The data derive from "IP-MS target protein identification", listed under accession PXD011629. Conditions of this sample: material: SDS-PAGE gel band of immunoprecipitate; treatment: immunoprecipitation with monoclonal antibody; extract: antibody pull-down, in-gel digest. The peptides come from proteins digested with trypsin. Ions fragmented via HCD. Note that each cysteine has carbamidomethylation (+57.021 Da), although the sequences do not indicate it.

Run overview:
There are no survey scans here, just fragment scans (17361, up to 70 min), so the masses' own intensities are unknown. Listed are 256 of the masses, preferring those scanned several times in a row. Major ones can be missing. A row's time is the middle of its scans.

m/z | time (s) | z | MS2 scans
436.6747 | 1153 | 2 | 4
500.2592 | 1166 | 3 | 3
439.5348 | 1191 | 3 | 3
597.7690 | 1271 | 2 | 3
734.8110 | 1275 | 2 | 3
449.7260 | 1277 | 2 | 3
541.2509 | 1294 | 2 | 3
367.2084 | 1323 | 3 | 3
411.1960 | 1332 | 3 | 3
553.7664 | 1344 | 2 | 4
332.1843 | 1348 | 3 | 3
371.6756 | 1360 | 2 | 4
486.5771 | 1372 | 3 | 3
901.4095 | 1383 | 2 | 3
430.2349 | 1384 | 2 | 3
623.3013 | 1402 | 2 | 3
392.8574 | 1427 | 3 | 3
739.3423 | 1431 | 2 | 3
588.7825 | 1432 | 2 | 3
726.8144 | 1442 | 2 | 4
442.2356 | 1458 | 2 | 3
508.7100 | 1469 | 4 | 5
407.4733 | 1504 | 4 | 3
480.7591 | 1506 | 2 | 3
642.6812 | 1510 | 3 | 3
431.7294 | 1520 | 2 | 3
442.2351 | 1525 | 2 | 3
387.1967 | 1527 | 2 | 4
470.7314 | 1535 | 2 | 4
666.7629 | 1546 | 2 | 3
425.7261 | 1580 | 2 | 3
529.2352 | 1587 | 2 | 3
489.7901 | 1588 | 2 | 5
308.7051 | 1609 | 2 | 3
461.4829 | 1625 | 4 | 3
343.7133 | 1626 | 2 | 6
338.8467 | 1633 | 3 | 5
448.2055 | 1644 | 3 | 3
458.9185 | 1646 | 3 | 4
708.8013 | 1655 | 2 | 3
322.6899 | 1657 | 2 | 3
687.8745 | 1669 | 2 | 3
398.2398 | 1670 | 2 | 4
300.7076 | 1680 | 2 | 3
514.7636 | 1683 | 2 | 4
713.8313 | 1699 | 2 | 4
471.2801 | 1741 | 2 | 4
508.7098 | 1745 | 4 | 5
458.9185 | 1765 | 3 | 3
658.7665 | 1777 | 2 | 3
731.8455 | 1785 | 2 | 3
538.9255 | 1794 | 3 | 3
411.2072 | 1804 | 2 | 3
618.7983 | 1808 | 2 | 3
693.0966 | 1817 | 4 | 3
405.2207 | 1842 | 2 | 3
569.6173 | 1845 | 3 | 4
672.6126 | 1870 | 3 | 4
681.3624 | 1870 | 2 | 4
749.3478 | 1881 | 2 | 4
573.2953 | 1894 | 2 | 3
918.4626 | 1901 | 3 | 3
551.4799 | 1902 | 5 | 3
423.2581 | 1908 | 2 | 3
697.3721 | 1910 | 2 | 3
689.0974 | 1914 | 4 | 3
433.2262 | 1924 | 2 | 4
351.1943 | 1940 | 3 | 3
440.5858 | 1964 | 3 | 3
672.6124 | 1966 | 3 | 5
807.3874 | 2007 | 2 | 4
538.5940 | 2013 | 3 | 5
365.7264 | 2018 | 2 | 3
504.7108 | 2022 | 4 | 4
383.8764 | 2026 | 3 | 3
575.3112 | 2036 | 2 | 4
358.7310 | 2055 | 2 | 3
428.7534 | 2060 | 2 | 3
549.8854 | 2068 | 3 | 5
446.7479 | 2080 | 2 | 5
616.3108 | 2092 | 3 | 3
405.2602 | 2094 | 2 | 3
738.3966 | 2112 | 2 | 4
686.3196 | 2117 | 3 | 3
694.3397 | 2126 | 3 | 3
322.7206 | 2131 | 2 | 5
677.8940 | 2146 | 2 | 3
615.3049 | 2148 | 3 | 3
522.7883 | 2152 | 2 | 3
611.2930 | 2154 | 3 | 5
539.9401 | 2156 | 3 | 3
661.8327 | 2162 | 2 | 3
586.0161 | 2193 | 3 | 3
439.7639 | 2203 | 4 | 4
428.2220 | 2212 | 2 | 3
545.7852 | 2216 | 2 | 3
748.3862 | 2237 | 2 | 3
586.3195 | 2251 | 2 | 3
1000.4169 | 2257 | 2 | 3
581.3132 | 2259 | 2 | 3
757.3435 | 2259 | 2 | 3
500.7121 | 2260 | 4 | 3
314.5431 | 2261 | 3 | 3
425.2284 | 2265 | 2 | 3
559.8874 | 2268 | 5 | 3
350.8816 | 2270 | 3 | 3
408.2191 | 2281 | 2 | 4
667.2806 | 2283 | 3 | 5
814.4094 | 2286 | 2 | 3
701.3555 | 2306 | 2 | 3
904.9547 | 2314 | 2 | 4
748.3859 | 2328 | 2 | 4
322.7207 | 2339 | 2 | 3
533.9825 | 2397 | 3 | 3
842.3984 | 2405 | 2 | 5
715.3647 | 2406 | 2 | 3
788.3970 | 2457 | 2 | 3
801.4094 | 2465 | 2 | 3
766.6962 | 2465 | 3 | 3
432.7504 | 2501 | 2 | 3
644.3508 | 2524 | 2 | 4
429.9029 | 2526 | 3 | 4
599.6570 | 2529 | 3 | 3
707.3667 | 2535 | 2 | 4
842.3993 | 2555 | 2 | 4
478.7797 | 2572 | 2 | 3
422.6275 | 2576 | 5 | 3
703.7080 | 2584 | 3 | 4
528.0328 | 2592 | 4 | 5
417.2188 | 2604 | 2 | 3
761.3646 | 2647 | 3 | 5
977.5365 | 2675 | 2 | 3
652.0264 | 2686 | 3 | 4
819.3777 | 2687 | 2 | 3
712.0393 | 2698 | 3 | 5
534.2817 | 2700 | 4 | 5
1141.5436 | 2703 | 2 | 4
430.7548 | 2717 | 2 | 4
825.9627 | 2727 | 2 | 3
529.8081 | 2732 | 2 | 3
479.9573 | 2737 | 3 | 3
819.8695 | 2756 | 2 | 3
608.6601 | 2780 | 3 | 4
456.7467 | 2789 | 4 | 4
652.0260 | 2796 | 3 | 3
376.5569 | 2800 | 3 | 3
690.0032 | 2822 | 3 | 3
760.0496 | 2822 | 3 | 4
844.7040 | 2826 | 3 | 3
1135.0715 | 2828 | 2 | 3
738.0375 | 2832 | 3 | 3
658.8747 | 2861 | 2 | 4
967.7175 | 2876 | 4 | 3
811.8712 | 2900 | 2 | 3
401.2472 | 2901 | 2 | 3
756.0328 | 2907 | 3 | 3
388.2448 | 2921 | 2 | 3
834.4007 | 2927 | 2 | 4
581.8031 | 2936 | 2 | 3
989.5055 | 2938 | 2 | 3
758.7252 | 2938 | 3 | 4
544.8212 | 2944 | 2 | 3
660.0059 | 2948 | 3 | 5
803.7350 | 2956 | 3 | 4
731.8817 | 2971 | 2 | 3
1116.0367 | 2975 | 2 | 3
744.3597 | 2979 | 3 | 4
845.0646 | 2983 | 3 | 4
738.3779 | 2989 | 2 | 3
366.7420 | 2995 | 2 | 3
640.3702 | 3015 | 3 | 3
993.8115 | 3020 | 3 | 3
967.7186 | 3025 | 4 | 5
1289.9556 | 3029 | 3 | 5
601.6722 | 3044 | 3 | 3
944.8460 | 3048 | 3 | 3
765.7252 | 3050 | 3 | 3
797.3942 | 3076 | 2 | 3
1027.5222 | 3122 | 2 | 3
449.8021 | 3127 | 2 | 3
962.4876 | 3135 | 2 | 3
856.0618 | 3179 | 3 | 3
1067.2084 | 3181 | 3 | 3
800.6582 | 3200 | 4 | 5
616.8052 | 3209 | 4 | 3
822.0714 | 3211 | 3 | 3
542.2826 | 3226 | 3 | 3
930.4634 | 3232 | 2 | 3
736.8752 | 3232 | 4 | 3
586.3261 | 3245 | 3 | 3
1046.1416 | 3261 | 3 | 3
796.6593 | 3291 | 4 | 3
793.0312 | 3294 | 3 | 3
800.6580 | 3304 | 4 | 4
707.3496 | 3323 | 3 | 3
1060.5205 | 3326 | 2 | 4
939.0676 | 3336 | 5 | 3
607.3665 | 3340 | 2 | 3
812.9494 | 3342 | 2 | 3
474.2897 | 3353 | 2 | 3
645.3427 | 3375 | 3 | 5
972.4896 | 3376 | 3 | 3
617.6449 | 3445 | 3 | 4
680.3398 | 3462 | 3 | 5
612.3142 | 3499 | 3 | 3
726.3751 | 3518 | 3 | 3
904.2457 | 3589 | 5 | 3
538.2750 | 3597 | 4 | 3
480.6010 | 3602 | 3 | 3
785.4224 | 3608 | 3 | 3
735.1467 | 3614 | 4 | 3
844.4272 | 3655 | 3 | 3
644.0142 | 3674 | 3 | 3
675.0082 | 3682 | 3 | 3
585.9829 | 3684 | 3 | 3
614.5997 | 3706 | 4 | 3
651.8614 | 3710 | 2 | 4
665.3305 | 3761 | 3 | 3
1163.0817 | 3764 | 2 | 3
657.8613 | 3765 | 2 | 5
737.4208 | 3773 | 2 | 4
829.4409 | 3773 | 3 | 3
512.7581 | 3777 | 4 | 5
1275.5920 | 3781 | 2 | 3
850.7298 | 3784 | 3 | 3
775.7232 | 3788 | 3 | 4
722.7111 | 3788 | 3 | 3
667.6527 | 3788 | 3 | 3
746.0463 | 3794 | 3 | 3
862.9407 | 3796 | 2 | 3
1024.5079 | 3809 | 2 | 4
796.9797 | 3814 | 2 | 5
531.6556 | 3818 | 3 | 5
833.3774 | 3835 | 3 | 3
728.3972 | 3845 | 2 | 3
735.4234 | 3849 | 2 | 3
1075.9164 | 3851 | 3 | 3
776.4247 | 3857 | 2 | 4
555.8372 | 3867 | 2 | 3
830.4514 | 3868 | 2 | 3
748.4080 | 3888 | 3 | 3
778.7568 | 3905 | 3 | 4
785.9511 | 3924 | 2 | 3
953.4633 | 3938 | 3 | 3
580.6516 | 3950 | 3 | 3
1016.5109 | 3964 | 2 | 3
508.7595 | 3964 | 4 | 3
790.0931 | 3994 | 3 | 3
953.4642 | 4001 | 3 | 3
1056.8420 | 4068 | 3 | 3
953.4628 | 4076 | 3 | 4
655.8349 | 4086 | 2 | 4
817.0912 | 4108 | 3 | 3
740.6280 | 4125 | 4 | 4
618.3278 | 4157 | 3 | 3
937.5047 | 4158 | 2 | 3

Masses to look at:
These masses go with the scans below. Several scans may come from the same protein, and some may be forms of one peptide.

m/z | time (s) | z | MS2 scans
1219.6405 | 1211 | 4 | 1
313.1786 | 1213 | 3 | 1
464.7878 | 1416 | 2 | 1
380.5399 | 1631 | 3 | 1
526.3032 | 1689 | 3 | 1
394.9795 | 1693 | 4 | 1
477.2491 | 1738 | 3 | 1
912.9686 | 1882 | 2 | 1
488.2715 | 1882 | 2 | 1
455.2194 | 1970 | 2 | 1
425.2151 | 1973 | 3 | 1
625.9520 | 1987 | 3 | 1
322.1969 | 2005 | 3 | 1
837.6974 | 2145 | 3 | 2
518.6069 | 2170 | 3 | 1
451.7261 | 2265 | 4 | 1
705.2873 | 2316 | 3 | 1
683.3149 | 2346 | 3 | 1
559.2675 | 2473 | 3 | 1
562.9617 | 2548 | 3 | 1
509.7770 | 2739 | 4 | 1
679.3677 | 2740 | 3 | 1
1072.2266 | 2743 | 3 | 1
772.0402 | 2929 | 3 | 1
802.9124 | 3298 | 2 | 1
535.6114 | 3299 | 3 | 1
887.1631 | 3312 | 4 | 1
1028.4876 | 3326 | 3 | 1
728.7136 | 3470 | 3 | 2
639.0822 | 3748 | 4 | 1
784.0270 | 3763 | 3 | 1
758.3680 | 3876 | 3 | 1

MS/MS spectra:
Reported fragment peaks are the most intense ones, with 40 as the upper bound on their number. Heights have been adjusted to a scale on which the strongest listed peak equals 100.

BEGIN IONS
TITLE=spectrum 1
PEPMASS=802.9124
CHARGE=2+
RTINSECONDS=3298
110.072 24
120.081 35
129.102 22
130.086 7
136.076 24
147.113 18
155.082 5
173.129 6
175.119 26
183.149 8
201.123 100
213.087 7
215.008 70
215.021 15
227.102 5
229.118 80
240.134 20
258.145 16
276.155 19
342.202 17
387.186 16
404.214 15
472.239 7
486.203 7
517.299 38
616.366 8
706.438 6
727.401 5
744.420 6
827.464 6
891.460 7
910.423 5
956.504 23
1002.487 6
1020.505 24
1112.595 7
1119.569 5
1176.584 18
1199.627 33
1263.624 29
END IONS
Leading candidate: DIISGVEM(ox)QVLQEK
Certainty: secure
Annotated peaks:
147.11	y1+
276.16	y2+
404.21	y3+
517.30	y4+
616.37	y5+
744.42	y6+
891.46	y7+
1020.51	y8+
1119.57	y9+
1176.58	y10+
1263.62	y11+
229.12	b2+
342.20	b3+
129.10	y1-H2O+
130.09	y1-NH3+
258.15	y2-H2O+
387.19	y3-NH3+
727.40	y6-NH3+
827.46	y7-CH4SO+
956.50	y8-CH4SO+
1002.49	y8-H2O+
1112.60	y10-CH4SO+
1199.63	y11-CH4SO+
201.12	a2+

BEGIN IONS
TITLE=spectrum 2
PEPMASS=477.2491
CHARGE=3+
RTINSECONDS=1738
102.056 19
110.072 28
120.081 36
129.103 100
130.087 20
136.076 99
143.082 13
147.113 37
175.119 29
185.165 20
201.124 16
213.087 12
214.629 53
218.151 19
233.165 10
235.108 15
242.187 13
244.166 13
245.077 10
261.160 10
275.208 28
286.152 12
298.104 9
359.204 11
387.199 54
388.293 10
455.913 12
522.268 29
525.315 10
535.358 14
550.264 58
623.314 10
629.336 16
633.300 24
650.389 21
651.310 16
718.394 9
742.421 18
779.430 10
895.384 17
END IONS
Leading candidate: RETYTEDFIKK
Certainty: secure
Annotated peaks:
147.11	y1+
275.21	y2+
388.29	y3+
535.36	y4+
650.39	y5+
779.43	y6+
286.15	b2+
387.20	b3+
550.26	b4+
651.31	b5+
895.38	b7+
129.10	y1-H2O+
130.09	y1-NH3+
633.30	b5-H2O+
359.20	a3+
522.27	a4+
623.31	a5+
233.17	FI-CO internal
242.19	IK internal
245.08	ED internal
261.16	FI internal
102.06	imm(E)
120.08	imm(F)
136.08	imm(Y)

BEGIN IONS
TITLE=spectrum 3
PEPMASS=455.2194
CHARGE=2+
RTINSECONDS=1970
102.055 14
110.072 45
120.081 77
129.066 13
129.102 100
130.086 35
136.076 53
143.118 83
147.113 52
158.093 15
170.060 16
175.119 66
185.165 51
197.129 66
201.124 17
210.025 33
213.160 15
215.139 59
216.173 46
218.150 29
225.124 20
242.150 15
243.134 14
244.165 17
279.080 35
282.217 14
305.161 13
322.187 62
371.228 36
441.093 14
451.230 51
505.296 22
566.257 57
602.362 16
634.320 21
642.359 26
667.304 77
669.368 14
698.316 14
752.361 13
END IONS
Leading candidate: ELTDEFR
Certainty: secure
Annotated peaks:
175.12	y1+
322.19	y2+
451.23	y3+
566.26	y4+
667.30	y5+
243.13	b2+
158.09	y1-NH3+
305.16	y2-NH3+
225.12	b2-H2O+
102.06	a1+
215.14	a2+
120.08	imm(F)

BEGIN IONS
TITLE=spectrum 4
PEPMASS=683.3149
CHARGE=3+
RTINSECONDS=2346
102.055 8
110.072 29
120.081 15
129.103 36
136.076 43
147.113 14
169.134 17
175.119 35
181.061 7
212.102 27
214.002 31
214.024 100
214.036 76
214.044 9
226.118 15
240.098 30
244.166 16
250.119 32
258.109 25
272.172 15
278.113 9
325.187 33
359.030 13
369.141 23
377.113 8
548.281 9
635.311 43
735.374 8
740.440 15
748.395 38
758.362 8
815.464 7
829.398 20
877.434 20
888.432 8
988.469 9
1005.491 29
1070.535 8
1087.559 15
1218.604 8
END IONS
Leading candidate: NM(ox)DWVSTQLQATCNVHK
Certainty: probable
Annotated peaks:
147.11	y1+
758.36	y6+
829.40	y7+
1070.54	y9+
377.11	b3+
129.10	y1-H2O+
110.07	imm(H)

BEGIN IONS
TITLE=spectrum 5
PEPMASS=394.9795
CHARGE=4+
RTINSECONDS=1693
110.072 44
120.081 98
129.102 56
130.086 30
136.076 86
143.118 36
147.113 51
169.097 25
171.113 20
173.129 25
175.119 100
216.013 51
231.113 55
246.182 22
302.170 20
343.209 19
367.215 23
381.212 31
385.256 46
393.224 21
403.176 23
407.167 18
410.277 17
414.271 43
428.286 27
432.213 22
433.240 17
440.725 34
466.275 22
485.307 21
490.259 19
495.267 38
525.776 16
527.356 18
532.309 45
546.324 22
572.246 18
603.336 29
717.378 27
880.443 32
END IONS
Leading candidate: KVLSVAVYNHYKR
Certainty: secure
Annotated peaks:
175.12	y1+
466.28	y3+
603.34	y4+
302.17	y4++
717.38	y5+
880.44	y6+
440.73	y6++
490.26	y7++
525.78	y8++
428.29	b4+
527.36	b5+
432.21	y6-NH3++
410.28	b4-H2O+
110.07	imm(H)
136.08	imm(Y)

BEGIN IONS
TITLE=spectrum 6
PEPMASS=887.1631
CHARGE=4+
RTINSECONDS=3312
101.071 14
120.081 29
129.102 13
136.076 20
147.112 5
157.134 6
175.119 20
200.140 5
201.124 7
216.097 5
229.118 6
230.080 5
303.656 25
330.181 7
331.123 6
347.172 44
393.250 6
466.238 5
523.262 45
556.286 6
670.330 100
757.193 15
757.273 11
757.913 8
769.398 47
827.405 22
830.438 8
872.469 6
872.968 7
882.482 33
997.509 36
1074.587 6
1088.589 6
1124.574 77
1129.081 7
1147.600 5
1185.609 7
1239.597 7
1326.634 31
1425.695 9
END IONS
Leading candidate: ISFYM(ox)TNYGEEGTHVGSAAALDNTDLVFGQYR as its M+3 isotope
Certainty: probable
Annotated peaks:
175.12	y1+
466.24	y3+
523.26	y4+
670.33	y5+
769.40	y6+
882.48	y7+
997.51	y8+
201.12	b2+
330.18	b3-H2O+
216.10	TN internal
229.12	LD internal
331.12	DNT internal
101.07	imm(Q)
120.08	imm(F)
136.08	imm(Y)

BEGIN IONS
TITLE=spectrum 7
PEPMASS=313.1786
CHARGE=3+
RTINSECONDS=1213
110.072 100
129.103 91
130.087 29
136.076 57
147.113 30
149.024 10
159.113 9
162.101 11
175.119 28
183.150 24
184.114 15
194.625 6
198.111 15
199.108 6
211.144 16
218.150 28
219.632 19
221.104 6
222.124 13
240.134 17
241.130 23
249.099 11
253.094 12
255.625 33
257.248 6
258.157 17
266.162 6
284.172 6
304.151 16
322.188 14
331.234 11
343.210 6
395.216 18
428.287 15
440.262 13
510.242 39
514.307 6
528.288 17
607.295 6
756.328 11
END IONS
Leading candidate: TRHDPLAK
Certainty: secure
Annotated peaks:
147.11	y1+
218.15	y2+
331.23	y3+
428.29	y4+
258.16	b2+
395.22	b3+
198.11	b3++
510.24	b4+
255.63	b4++
607.30	b5+
304.15	b5++
129.10	y1-H2O+
130.09	y1-NH3+
241.13	b2-NH3+
183.15	PL-CO internal
211.14	PL internal
253.09	HD internal
110.07	imm(H)

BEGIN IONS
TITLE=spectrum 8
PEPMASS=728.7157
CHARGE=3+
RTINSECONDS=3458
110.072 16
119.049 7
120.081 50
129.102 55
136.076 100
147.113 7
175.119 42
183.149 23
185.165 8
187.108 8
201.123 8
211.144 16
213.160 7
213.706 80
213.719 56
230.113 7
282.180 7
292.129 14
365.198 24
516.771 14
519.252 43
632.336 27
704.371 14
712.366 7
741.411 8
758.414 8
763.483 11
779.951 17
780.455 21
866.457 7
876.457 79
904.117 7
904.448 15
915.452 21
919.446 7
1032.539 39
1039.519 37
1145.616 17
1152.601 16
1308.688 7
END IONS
Leading candidate: IKVN(deam)GIDYQLYFPITQDR
Certainty: favoured
Annotated peaks:
175.12	y1+
519.25	y4+
632.34	y5+
365.20	y6++
876.46	y7+
1039.52	y8+
1152.60	y9+
741.41	b7+
1032.54	b9+
516.77	b9++
1145.62	b10+
1308.69	b11+
712.37	y6-NH3+
183.15	PI-CO internal
211.14	PI internal
230.11	TQ internal
292.13	YQ internal
120.08	imm(F)
136.08	imm(Y)

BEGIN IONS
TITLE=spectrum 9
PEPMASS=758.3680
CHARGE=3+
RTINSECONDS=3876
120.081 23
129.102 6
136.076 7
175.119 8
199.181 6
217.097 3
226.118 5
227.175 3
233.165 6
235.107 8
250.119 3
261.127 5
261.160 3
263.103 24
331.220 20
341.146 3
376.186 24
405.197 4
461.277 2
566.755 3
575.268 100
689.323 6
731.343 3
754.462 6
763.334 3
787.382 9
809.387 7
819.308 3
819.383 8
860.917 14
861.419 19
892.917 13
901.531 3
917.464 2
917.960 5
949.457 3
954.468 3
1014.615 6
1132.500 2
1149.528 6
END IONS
Leading candidate: FDLIFLM(ox)LDPQDEAYDRR
Certainty: secure
Annotated peaks:
175.12	y1+
331.22	y2+
809.39	y6+
405.20	y6++
1149.53	y9+
575.27	y9++
689.32	y11++
819.38	y13++
892.92	y14++
949.46	y15++
263.10	b2+
376.19	b3+
1132.50	y9-NH3+
566.76	y9-NH3++
787.38	y13-CH4SO++
860.92	y14-CH4SO++
917.46	y15-CH4SO++
235.11	a2+
199.18	LI-CO internal
226.12	PQ internal
227.18	LI internal
233.17	IF-CO internal
261.13	LM(ox) internal
261.16	IF internal
341.15	DPQ internal
120.08	imm(F)
136.08	imm(Y)
861.42	y14-CH4SO++ iso1
917.96	y15-CH4SO++ iso1

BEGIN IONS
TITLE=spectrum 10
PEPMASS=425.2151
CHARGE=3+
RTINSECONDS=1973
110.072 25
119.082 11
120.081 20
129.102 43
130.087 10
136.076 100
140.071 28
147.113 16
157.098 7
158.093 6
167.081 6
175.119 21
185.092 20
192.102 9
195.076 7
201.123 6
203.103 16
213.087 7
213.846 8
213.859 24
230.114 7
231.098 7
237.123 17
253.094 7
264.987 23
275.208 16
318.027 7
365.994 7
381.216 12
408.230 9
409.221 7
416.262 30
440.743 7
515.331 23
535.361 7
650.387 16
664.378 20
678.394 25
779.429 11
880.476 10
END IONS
Against scan 2, the neutral mass is about 156.10 Da lighter. The peaks in common include that scan's y1+, y2+, y4+, y5+ and y6+. Moved by the same mass: that scan's b3+ to 231.10 (b2+ here).
Leading candidate: ETYTEDFIKK
Certainty: secure
Annotated peaks:
147.11	y1+
275.21	y2+
535.36	y4+
650.39	y5+
779.43	y6+
880.48	y7+
440.74	y7++
231.10	b2+
129.10	y1-H2O+
130.09	y1-NH3+
381.22	y6-H2O++
213.09	b2-H2O+
203.10	a2+
120.08	imm(F)
136.08	imm(Y)

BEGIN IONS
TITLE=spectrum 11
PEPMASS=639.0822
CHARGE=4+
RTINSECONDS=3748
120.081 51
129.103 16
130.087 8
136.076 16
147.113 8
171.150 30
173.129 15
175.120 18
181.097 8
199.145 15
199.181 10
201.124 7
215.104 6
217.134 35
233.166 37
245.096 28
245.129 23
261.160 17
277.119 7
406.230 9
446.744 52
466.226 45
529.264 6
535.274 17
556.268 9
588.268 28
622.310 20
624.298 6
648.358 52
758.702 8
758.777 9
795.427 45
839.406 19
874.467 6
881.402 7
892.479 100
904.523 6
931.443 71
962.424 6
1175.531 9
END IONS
Leading candidate: VVDNTTAKEFADSLGIPFLETSAK
Certainty: probable
Annotated peaks:
147.11	y1+
406.23	y4+
535.27	y5+
648.36	y6+
795.43	y7+
892.48	y8+
446.74	y8++
199.15	b2+
529.26	b5+
129.10	y1-H2O+
130.09	y1-NH3+
201.12	y2-NH3+
874.47	y8-H2O+
171.15	a2+
215.10	VD internal
217.13	PF-CO internal
233.17	FL-CO internal
245.13	PF internal
261.16	FL internal
277.12	EF internal
120.08	imm(F)

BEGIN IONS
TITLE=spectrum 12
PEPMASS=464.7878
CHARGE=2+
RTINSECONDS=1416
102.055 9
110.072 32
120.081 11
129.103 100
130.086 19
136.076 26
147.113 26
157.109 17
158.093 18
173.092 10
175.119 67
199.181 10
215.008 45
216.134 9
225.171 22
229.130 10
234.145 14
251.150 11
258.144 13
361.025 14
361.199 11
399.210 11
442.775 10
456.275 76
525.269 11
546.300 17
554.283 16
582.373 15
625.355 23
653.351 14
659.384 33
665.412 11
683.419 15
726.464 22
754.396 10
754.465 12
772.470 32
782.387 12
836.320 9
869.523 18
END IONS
Leading candidate: RLLAGATAR
Certainty: secure
Annotated peaks:
175.12	y1+
546.30	y6+
659.38	y7+
772.47	y8+
582.37	b6+
683.42	b7+
754.47	b8+
157.11	y1-H2O+
158.09	y1-NH3+
229.13	y2-NH3+
665.41	b7-H2O+
726.46	a8+
456.28	parent-NH3++

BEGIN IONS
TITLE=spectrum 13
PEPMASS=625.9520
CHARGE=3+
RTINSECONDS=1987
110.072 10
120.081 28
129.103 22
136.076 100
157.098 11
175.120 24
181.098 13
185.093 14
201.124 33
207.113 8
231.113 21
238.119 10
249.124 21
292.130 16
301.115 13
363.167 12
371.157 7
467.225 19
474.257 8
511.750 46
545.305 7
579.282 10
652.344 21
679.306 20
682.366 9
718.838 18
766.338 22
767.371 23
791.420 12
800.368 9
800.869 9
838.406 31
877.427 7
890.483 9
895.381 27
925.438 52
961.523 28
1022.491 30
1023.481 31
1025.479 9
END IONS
Leading candidate: EFYGENIKESPDYER
Certainty: secure
Annotated peaks:
175.12	y1+
467.23	y3+
679.31	y5+
766.34	y6+
895.38	y7+
1023.48	y8+
718.84	y12++
800.37	y13++
249.12	a2+
301.12	GEN internal
120.08	imm(F)
136.08	imm(Y)
800.87	y13++ iso1
Probable co-eluting peptide: DLPSADSVQYR (2+, m/z 625.81): y5+ 652.34, y6+ 767.37, y7+ 838.41, y8+ 925.44, y9+ 1022.49

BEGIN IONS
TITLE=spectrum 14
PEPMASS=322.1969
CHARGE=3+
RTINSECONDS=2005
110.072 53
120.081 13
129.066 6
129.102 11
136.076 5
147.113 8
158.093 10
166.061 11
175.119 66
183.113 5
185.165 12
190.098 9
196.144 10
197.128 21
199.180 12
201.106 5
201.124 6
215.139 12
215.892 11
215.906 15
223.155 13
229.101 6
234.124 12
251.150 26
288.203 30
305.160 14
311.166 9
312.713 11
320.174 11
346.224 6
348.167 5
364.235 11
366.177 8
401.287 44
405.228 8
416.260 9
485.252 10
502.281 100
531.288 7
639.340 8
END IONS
Leading candidate: VLLHPMVR
Certainty: secure
Annotated peaks:
175.12	y1+
405.23	y3+
502.28	y4+
639.34	y5+
320.17	y5++
158.09	y1-NH3+
485.25	y4-NH3+
185.17	a2+
201.11	PM-CO internal
223.16	LH-CO internal
229.10	PM internal
251.15	LH internal
364.24	LLH internal
110.07	imm(H)

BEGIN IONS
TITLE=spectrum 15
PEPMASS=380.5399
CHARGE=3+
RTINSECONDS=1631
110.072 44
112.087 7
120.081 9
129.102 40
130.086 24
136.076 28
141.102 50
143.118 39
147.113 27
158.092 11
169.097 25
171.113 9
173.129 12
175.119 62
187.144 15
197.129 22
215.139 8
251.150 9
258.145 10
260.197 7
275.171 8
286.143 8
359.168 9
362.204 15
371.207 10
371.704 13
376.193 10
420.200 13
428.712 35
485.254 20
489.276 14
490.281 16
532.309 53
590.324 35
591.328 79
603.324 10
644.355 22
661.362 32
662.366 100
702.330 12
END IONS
Leading candidate: GLIHSDRWR
Certainty: probable
Annotated peaks:
175.12	y1+
428.71	y6++
286.14	y6+++
485.25	y7++
171.11	b2+
158.09	y1-NH3+
702.33	y5-NH3+
420.20	y6-NH3++
490.28	b5-H2O+
143.12	a2+
359.17	SDR internal
110.07	imm(H)
112.09	imm(R-NH3)

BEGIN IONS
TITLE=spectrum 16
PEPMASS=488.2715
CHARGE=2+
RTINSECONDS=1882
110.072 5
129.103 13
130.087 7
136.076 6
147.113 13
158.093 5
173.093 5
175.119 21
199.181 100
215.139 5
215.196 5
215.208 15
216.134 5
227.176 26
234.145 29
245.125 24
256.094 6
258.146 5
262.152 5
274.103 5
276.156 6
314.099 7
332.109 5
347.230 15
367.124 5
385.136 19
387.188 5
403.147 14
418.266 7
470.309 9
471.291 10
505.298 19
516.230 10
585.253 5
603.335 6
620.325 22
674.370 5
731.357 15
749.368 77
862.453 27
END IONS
Leading candidate: LLEDSALSK
Certainty: secure
Annotated peaks:
147.11	y1+
234.15	y2+
347.23	y3+
418.27	y4+
505.30	y5+
620.33	y6+
749.37	y7+
862.45	y8+
227.18	b2+
129.10	y1-H2O+
130.09	y1-NH3+
216.13	y2-H2O+
731.36	y7-H2O+
199.18	a2+
256.09	DSA-H2O internal
274.10	DSA internal
314.10	EDS-H2O internal
332.11	EDS internal
387.19	DSAL internal
403.15	EDSA internal

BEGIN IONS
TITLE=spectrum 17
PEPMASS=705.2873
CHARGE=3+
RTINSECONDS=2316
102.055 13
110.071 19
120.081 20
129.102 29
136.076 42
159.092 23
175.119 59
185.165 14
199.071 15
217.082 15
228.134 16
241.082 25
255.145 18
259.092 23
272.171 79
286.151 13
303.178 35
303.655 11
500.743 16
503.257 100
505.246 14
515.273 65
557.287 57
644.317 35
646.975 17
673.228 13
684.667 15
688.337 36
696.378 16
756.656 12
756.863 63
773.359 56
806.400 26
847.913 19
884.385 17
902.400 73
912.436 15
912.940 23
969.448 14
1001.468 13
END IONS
Leading candidate: ESSEEEYDSGVEEEGWPR
Certainty: probable
Annotated peaks:
175.12	y1+
272.17	y2+
515.27	y4+
644.32	y5+
773.36	y6+
902.40	y7+
1001.47	y8+
217.08	b2+
255.15	y2-NH3+
884.39	y7-H2O+
199.07	b2-H2O+
673.23	b6-H2O+
102.06	a1+
241.08	EE-H2O internal
259.09	EE internal
136.08	imm(Y)
159.09	imm(W)

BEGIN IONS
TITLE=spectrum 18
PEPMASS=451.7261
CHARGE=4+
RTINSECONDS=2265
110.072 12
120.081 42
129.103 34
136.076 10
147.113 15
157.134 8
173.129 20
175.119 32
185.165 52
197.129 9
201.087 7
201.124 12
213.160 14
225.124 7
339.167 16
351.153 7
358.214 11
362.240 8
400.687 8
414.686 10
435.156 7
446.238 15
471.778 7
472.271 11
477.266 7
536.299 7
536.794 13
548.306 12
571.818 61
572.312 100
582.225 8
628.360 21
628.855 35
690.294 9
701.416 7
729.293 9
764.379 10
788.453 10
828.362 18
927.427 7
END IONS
Leading candidate: CHHFFVVLSEADSKK
Certainty: secure
Annotated peaks:
147.11	y1+
362.24	y3+
477.27	y4+
548.31	y5+
764.38	y7+
435.16	b3+
582.23	b4+
729.29	b5+
828.36	b6+
414.69	b6++
927.43	b7+
129.10	y1-H2O+
110.07	imm(H)
120.08	imm(F)

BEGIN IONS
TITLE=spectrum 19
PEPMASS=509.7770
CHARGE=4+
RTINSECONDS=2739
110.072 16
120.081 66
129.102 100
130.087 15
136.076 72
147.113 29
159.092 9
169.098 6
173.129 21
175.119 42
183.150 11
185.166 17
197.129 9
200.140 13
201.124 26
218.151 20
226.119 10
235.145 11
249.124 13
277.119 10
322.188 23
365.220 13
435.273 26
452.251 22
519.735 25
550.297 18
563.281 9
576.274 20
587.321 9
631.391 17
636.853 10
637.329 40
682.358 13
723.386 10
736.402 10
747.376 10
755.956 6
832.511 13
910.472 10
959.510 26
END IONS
Leading candidate: KIYNYLDKYVVGQSFAK
Certainty: secure
Annotated peaks:
147.11	y1+
218.15	y2+
365.22	y3+
452.25	y4+
637.33	y6+
736.40	y7+
682.36	b5+
910.47	b7+
129.10	y1-H2O+
130.09	y1-NH3+
200.14	y2-H2O+
201.12	y2-NH3+
563.28	y5-NH3+
120.08	imm(F)
136.08	imm(Y)

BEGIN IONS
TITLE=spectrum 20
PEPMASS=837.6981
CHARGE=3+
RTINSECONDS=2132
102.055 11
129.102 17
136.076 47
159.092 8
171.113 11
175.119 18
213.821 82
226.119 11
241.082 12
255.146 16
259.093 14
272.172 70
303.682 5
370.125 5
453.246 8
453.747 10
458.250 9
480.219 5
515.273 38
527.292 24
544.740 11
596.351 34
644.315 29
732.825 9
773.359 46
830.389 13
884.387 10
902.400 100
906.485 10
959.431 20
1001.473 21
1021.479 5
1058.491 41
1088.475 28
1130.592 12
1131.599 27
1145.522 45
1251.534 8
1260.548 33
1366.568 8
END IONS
Relative to scan 17, this peptide measures about 397.23 Da heavier. Shared peaks include scan 17's y1+, y2+, y4+, y5+, y6+, y7+ and y8+.
Leading candidate: APTKESSEEEYDSGVEEEGWPR
Certainty: secure
Annotated peaks:
175.12	y1+
272.17	y2+
458.25	y3+
515.27	y4+
644.32	y5+
773.36	y6+
902.40	y7+
1001.47	y8+
1058.49	y9+
1145.52	y10+
1260.55	y11+
830.39	b8+
959.43	b9+
480.22	b9++
1088.48	b10+
544.74	b10++
1251.53	b11+
1366.57	b12+
255.15	y2-NH3+
884.39	y7-H2O+
241.08	EE-H2O internal
259.09	EE internal
102.06	imm(E)
136.08	imm(Y)
159.09	imm(W)

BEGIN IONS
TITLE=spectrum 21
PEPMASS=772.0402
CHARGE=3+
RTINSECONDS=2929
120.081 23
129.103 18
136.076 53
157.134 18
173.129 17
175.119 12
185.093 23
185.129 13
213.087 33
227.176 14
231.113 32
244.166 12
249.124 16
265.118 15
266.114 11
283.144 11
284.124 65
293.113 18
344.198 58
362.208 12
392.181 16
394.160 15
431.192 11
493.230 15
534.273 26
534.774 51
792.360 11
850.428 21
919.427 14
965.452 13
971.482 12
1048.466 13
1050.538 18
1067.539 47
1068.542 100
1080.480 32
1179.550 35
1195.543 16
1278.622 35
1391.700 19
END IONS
Leading candidate: DPAFTYEVIVVDDGSKDQTSK
Certainty: probable
Annotated peaks:
850.43	y8+
965.45	y9+
1080.48	y10+
1179.55	y11+
1278.62	y12+
1391.70	y13+
213.09	b2+
284.12	b3+
431.19	b4+
129.10	y1-H2O+
266.11	b3-H2O+
185.09	a2+
392.18	YEV internal
394.16	TYE internal
493.23	TYEV internal
120.08	imm(F)
136.08	imm(Y)

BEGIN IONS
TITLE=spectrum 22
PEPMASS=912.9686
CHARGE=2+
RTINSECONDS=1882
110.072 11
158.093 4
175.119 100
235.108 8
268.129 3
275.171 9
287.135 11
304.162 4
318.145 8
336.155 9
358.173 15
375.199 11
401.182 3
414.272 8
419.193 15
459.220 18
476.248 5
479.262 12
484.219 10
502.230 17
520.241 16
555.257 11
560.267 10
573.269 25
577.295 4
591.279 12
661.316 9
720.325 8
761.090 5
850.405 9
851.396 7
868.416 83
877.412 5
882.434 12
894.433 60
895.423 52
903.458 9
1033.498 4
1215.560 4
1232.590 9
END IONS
Leading candidate: unassigned

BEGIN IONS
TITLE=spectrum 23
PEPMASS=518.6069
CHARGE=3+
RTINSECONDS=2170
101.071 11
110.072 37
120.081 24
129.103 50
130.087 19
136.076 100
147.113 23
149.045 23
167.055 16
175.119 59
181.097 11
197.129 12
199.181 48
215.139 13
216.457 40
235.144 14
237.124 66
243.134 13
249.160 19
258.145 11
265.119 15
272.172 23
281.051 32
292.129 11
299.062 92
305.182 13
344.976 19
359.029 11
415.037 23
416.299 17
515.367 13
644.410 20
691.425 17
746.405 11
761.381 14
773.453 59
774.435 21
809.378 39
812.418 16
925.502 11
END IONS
Compared with scan 16, the neutral mass is about 578.27 Da heavier. Recurring here: that scan's y1+. Moved by the same mass: scan 16's y2+ to 812.42 (y7+ here), y3+ to 925.50 (y8+ here).
Leading candidate: LLEDSALSKYDATK
Certainty: uncertain
Annotated peaks:
147.11	y1+
812.42	y7+
925.50	y8+
129.10	y1-H2O+
130.09	y1-NH3+
199.18	a2+
136.08	imm(Y)

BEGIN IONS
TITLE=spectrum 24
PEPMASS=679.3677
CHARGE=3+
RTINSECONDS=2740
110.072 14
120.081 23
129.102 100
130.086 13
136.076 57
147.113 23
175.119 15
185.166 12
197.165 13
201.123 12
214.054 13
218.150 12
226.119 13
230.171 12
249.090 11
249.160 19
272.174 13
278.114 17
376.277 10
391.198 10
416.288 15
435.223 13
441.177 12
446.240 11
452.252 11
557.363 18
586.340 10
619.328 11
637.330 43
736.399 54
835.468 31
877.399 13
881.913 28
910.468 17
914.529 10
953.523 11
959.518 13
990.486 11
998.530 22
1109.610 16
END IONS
Same neutral mass as scan 19, in a different charge state and at about the same time. The peaks in common include that scan's b7+, y1+, y2+, y4+, y6+ and y7+.
Leading candidate: KIYNYLDKYVVGQSFAK
Certainty: secure
Annotated peaks:
147.11	y1+
218.15	y2+
452.25	y4+
637.33	y6+
736.40	y7+
835.47	y8+
998.53	y9+
910.47	b7+
129.10	y1-H2O+
130.09	y1-NH3+
201.12	y2-NH3+
435.22	y4-NH3+
278.11	YN internal
391.20	IYN internal
441.18	YNY internal
120.08	imm(F)
136.08	imm(Y)

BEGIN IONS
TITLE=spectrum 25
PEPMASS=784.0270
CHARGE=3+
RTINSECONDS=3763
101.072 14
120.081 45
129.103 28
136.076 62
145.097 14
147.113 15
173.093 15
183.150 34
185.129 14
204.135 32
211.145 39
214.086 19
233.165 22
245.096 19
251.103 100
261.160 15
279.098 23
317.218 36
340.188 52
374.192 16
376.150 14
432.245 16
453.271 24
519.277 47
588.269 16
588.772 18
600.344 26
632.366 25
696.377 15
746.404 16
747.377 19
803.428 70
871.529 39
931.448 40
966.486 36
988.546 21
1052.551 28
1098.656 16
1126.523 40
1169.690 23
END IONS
Leading candidate: DYPLELFM(ox)AQCYGNISDLGK
Certainty: secure
Annotated peaks:
147.11	y1+
204.14	y2+
317.22	y3+
432.25	y4+
519.28	y5+
632.37	y6+
746.40	y7+
803.43	y8+
966.49	y9+
1126.52	y10+
279.10	b2+
376.15	b3+
129.10	y1-H2O+
251.10	a2+
183.15	PL-CO internal
211.15	PL internal
233.17	LF-CO internal
261.16	LF internal
340.19	PLE internal
453.27	PLEL internal
600.34	PLELF internal
747.38	PLELFM(ox) internal
101.07	imm(Q)
120.08	imm(F)
136.08	imm(Y)

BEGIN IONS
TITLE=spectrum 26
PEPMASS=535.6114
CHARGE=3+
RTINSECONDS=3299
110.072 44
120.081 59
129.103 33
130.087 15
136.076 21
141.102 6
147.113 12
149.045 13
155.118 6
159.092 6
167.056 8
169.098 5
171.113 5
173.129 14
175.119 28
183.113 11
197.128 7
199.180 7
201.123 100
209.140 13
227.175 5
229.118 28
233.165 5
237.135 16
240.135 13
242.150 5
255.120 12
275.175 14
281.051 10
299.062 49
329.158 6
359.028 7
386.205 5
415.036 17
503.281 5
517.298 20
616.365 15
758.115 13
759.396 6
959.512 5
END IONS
The same neutral mass as scan 1, at another charge and at about the same time. The peaks in common include scan 1's b2+, y1+, y4+ and y5+.
Leading candidate: DIISGVEM(ox)QVLQEK
Certainty: probable
Annotated peaks:
147.11	y1+
517.30	y4+
616.37	y5+
229.12	b2+
129.10	y1-H2O+
130.09	y1-NH3+
386.21	y3-H2O+
201.12	a2+

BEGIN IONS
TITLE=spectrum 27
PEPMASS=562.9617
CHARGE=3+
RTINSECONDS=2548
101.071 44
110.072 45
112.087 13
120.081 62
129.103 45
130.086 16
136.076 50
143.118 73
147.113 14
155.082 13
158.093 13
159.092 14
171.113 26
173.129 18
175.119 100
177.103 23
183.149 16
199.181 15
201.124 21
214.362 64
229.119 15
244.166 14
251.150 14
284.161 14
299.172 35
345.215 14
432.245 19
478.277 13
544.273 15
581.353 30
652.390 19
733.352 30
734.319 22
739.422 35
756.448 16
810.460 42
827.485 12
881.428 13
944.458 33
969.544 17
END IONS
Leading candidate: GQKETLPSIWDSPTK
Certainty: probable
Annotated peaks:
147.11	y1+
345.22	y3+
432.25	y4+
733.35	y6+
544.27	b5+
129.10	y1-H2O+
130.09	y1-NH3+
158.09	a2+
101.07	imm(Q)
159.09	imm(W)

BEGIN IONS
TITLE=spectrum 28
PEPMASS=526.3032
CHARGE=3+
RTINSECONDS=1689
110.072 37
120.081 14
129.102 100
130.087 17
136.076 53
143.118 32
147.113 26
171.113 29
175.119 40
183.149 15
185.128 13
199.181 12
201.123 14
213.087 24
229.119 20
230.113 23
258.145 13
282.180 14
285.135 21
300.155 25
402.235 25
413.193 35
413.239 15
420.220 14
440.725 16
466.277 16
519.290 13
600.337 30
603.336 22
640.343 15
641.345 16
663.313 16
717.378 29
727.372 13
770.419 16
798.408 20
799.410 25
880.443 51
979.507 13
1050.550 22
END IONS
The same neutral mass as scan 5, at another charge and at about the same time. Shared peaks include that scan's y1+, y3+, y4+, y5+, y6+ and y6++.
Leading candidate: KVLSVAVYNHYKR
Certainty: secure
Annotated peaks:
175.12	y1+
466.28	y3+
603.34	y4+
717.38	y5+
880.44	y6+
440.73	y6++
979.51	y7+
1050.55	y8+
258.15	SVA internal
110.07	imm(H)
136.08	imm(Y)
Probable co-eluting peptide: RPISADSAIM(ox)NPASK (3+, m/z 525.27): y1+ 147.11, y4+ 402.24, b6+ 640.34, y6+ 663.31, b7+ 727.37, b8+ 798.41

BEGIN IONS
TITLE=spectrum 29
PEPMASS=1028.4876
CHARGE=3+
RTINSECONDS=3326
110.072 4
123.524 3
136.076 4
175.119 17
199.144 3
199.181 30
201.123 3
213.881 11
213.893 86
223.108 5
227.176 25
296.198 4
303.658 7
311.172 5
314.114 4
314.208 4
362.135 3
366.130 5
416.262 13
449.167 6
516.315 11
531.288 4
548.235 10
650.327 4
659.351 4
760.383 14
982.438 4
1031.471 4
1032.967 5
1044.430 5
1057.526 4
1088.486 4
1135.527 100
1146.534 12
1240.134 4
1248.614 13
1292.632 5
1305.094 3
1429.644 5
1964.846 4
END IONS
Leading candidate: ILSYDTVVQTTGDSW(diox)HIPYDEDLVER
Certainty: outside chance
Annotated peaks:
175.12	y1+
516.32	y4+
760.38	y6+
1135.53	y9+
1248.61	y10+
982.44	y16++
1032.97	y17++
1146.53	y19++
227.18	b2+
314.21	b3+
1088.49	y18-NH3++
296.20	b3-H2O+
199.18	a2+
199.14	VV internal
201.12	LS internal
366.13	SYD internal
110.07	imm(H)
136.08	imm(Y)

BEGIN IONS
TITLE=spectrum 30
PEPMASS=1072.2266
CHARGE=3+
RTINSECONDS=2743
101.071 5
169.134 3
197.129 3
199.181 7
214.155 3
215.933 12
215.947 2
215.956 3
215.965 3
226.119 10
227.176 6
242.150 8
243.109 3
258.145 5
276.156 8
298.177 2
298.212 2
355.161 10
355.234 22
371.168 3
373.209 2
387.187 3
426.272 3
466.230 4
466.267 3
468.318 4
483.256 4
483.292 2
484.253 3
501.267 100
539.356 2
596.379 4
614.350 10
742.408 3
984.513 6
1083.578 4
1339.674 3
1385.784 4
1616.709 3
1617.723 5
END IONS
Leading candidate: LLQIAGISPHGNALGASM(ox)QQQVNQQIPQEK
Certainty: probable
Annotated peaks:
276.16	y2+
501.27	y4+
614.35	y5+
742.41	y6+
984.51	y8+
1083.58	y9+
227.18	b2+
355.23	b3+
468.32	b4+
539.36	b5+
596.38	b6+
1385.78	b14+
258.15	y2-H2O+
387.19	y3-NH3+
483.26	y4-H2O+
199.18	a2+
214.16	LQ-CO internal
226.12	PQ internal
242.15	LQ internal
243.11	NQ internal
298.18	ISP internal
355.16	PQE internal
371.17	NQQ internal
426.27	LQIA internal
484.25	QQQV internal
101.07	imm(Q)

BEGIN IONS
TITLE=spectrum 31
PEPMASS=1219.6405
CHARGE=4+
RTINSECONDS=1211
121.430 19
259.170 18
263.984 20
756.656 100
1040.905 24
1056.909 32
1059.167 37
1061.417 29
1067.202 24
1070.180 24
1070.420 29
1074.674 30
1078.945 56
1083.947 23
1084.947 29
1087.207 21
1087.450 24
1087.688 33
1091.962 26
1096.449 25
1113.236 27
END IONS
Leading candidate: not identified

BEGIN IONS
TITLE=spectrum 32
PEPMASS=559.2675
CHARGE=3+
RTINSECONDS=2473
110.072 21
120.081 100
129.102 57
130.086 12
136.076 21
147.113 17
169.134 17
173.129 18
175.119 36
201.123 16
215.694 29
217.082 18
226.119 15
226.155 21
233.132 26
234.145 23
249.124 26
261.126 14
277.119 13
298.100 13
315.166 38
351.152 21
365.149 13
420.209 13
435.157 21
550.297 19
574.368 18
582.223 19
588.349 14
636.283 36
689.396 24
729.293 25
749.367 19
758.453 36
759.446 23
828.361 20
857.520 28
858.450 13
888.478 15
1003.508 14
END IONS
Relative to scan 18, this peptide measures about 128.09 Da lighter. The peaks in common include that scan's b3+, b4+, b5+, b6+ and y1+. Shifted by that mass: scan 18's y3+ to 234.15 (y2+ here), y5+ to 420.21 (y4+ here), y7+ to 636.28 (y6+ here).
Leading candidate: CHHFFVVLSEADSK
Certainty: secure
Annotated peaks:
147.11	y1+
234.15	y2+
420.21	y4+
636.28	y6+
749.37	y7+
298.10	b2+
435.16	b3+
582.22	b4+
729.29	b5+
365.15	b5++
828.36	b6+
129.10	y1-H2O+
130.09	y1-NH3+
110.07	imm(H)
120.08	imm(F)

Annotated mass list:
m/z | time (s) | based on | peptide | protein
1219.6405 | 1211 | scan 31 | unassigned | -
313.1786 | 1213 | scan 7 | TRHDPLAK | MRPS26
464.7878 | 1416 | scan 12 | RLLAGATAR | NUDT8
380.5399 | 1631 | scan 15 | GLIHSDRWR | PRORP
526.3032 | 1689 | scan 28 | KVLSVAVYNHYKR | CLPX
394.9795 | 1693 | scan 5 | KVLSVAVYNHYKR | CLPX
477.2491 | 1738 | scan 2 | RETYTEDFIKK | MRPS9
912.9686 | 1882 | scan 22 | unassigned | -
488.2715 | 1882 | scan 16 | LLEDSALSK | SMARCD1
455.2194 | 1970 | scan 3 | ELTDEFR | FADS1
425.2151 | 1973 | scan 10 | ETYTEDFIKK | MRPS9
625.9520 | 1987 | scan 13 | EFYGENIKESPDYER | ALDH3A2
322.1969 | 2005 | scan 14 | VLLHPMVR | VARS2
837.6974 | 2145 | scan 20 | APTKESSEEEYDSGVEEEGWPR | CLPX
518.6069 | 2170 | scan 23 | LLEDSALSKYDATK (uncertain) | SMARCD1, if the peptide is right
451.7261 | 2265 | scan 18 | CHHFFVVLSEADSKK | CLPX
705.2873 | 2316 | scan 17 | ESSEEEYDSGVEEEGWPR | CLPX
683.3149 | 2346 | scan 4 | NM(ox)DWVSTQLQATCNVHK | FADS1
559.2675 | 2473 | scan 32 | CHHFFVVLSEADSK | CLPX
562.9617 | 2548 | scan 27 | GQKETLPSIWDSPTK | ALG5
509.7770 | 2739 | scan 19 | KIYNYLDKYVVGQSFAK | CLPX
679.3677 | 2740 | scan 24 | KIYNYLDKYVVGQSFAK | CLPX
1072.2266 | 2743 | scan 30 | LLQIAGISPHGNALGASM(ox)QQQVNQQIPQEK | CLPX
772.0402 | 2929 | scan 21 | DPAFTYEVIVVDDGSKDQTSK | ALG5
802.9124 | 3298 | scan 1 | DIISGVEM(ox)QVLQEK | VARS2
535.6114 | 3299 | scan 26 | DIISGVEM(ox)QVLQEK | VARS2
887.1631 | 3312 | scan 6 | ISFYM(ox)TNYGEEGTHVGSAAALDNTDLVFGQYR as its M+3 isotope | BCKDHA
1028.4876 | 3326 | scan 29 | ILSYDTVVQTTGDSW(diox)HIPYDEDLVER (only a guess) | PRORP, if the peptide is right
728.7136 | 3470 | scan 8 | IKVN(deam)GIDYQLYFPITQDR (uncertain) | MRPS9, if the peptide is right
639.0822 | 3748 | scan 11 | VVDNTTAKEFADSLGIPFLETSAK | RAB1B (or a close relative)
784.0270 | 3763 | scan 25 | DYPLELFM(ox)AQCYGNISDLGK | BCKDHA
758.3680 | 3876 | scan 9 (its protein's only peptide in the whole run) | FDLIFLM(ox)LDPQDEAYDRR | mcm4 (rests on one peptide)

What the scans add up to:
- Scans 1, 14 and 26: 2 peptides of Valine--tRNA ligase, mitochondrial (VARS2, Q5ST30, Homo sapiens). These scans cover residues 645-652 and 671-684 of its 1063 residues.
- Scans 2 and 10: 2 peptides of Small ribosomal subunit protein uS9m (MRPS9, P82933, Homo sapiens). These scans cover residues 66-76 of its 396 residues. Scan 8 may belong here too.
- Scans 3 and 4: 2 peptides of Acyl-CoA (8-3)-desaturase (FADS1, O60427, Homo sapiens). These scans cover residues 107-113 and 352-368 of its 444 residues.
- Scans 5, 17, 18, 19, 20, 24, 28, 30 and 32: 7 peptides of ATP-dependent clpX-like chaperone, mitochondrial (CLPX, O76031, Homo sapiens). These scans cover residues 130-144, 171-200, 240-269 and 605-626 of its 633 residues.
- Scans 6 and 25: 2 peptides of 2-oxoisovalerate dehydrogenase subunit alpha, mitochondrial (BCKDHA, P12694, Homo sapiens). These scans cover residues 128-159 and 168-187 of its 445 residues.
- Scans 21 and 27: 2 peptides of Dolichyl-phosphate beta-glucosyltransferase (ALG5, Q9Y673, Homo sapiens). These scans cover residues 51-65 and 98-118 of its 324 residues.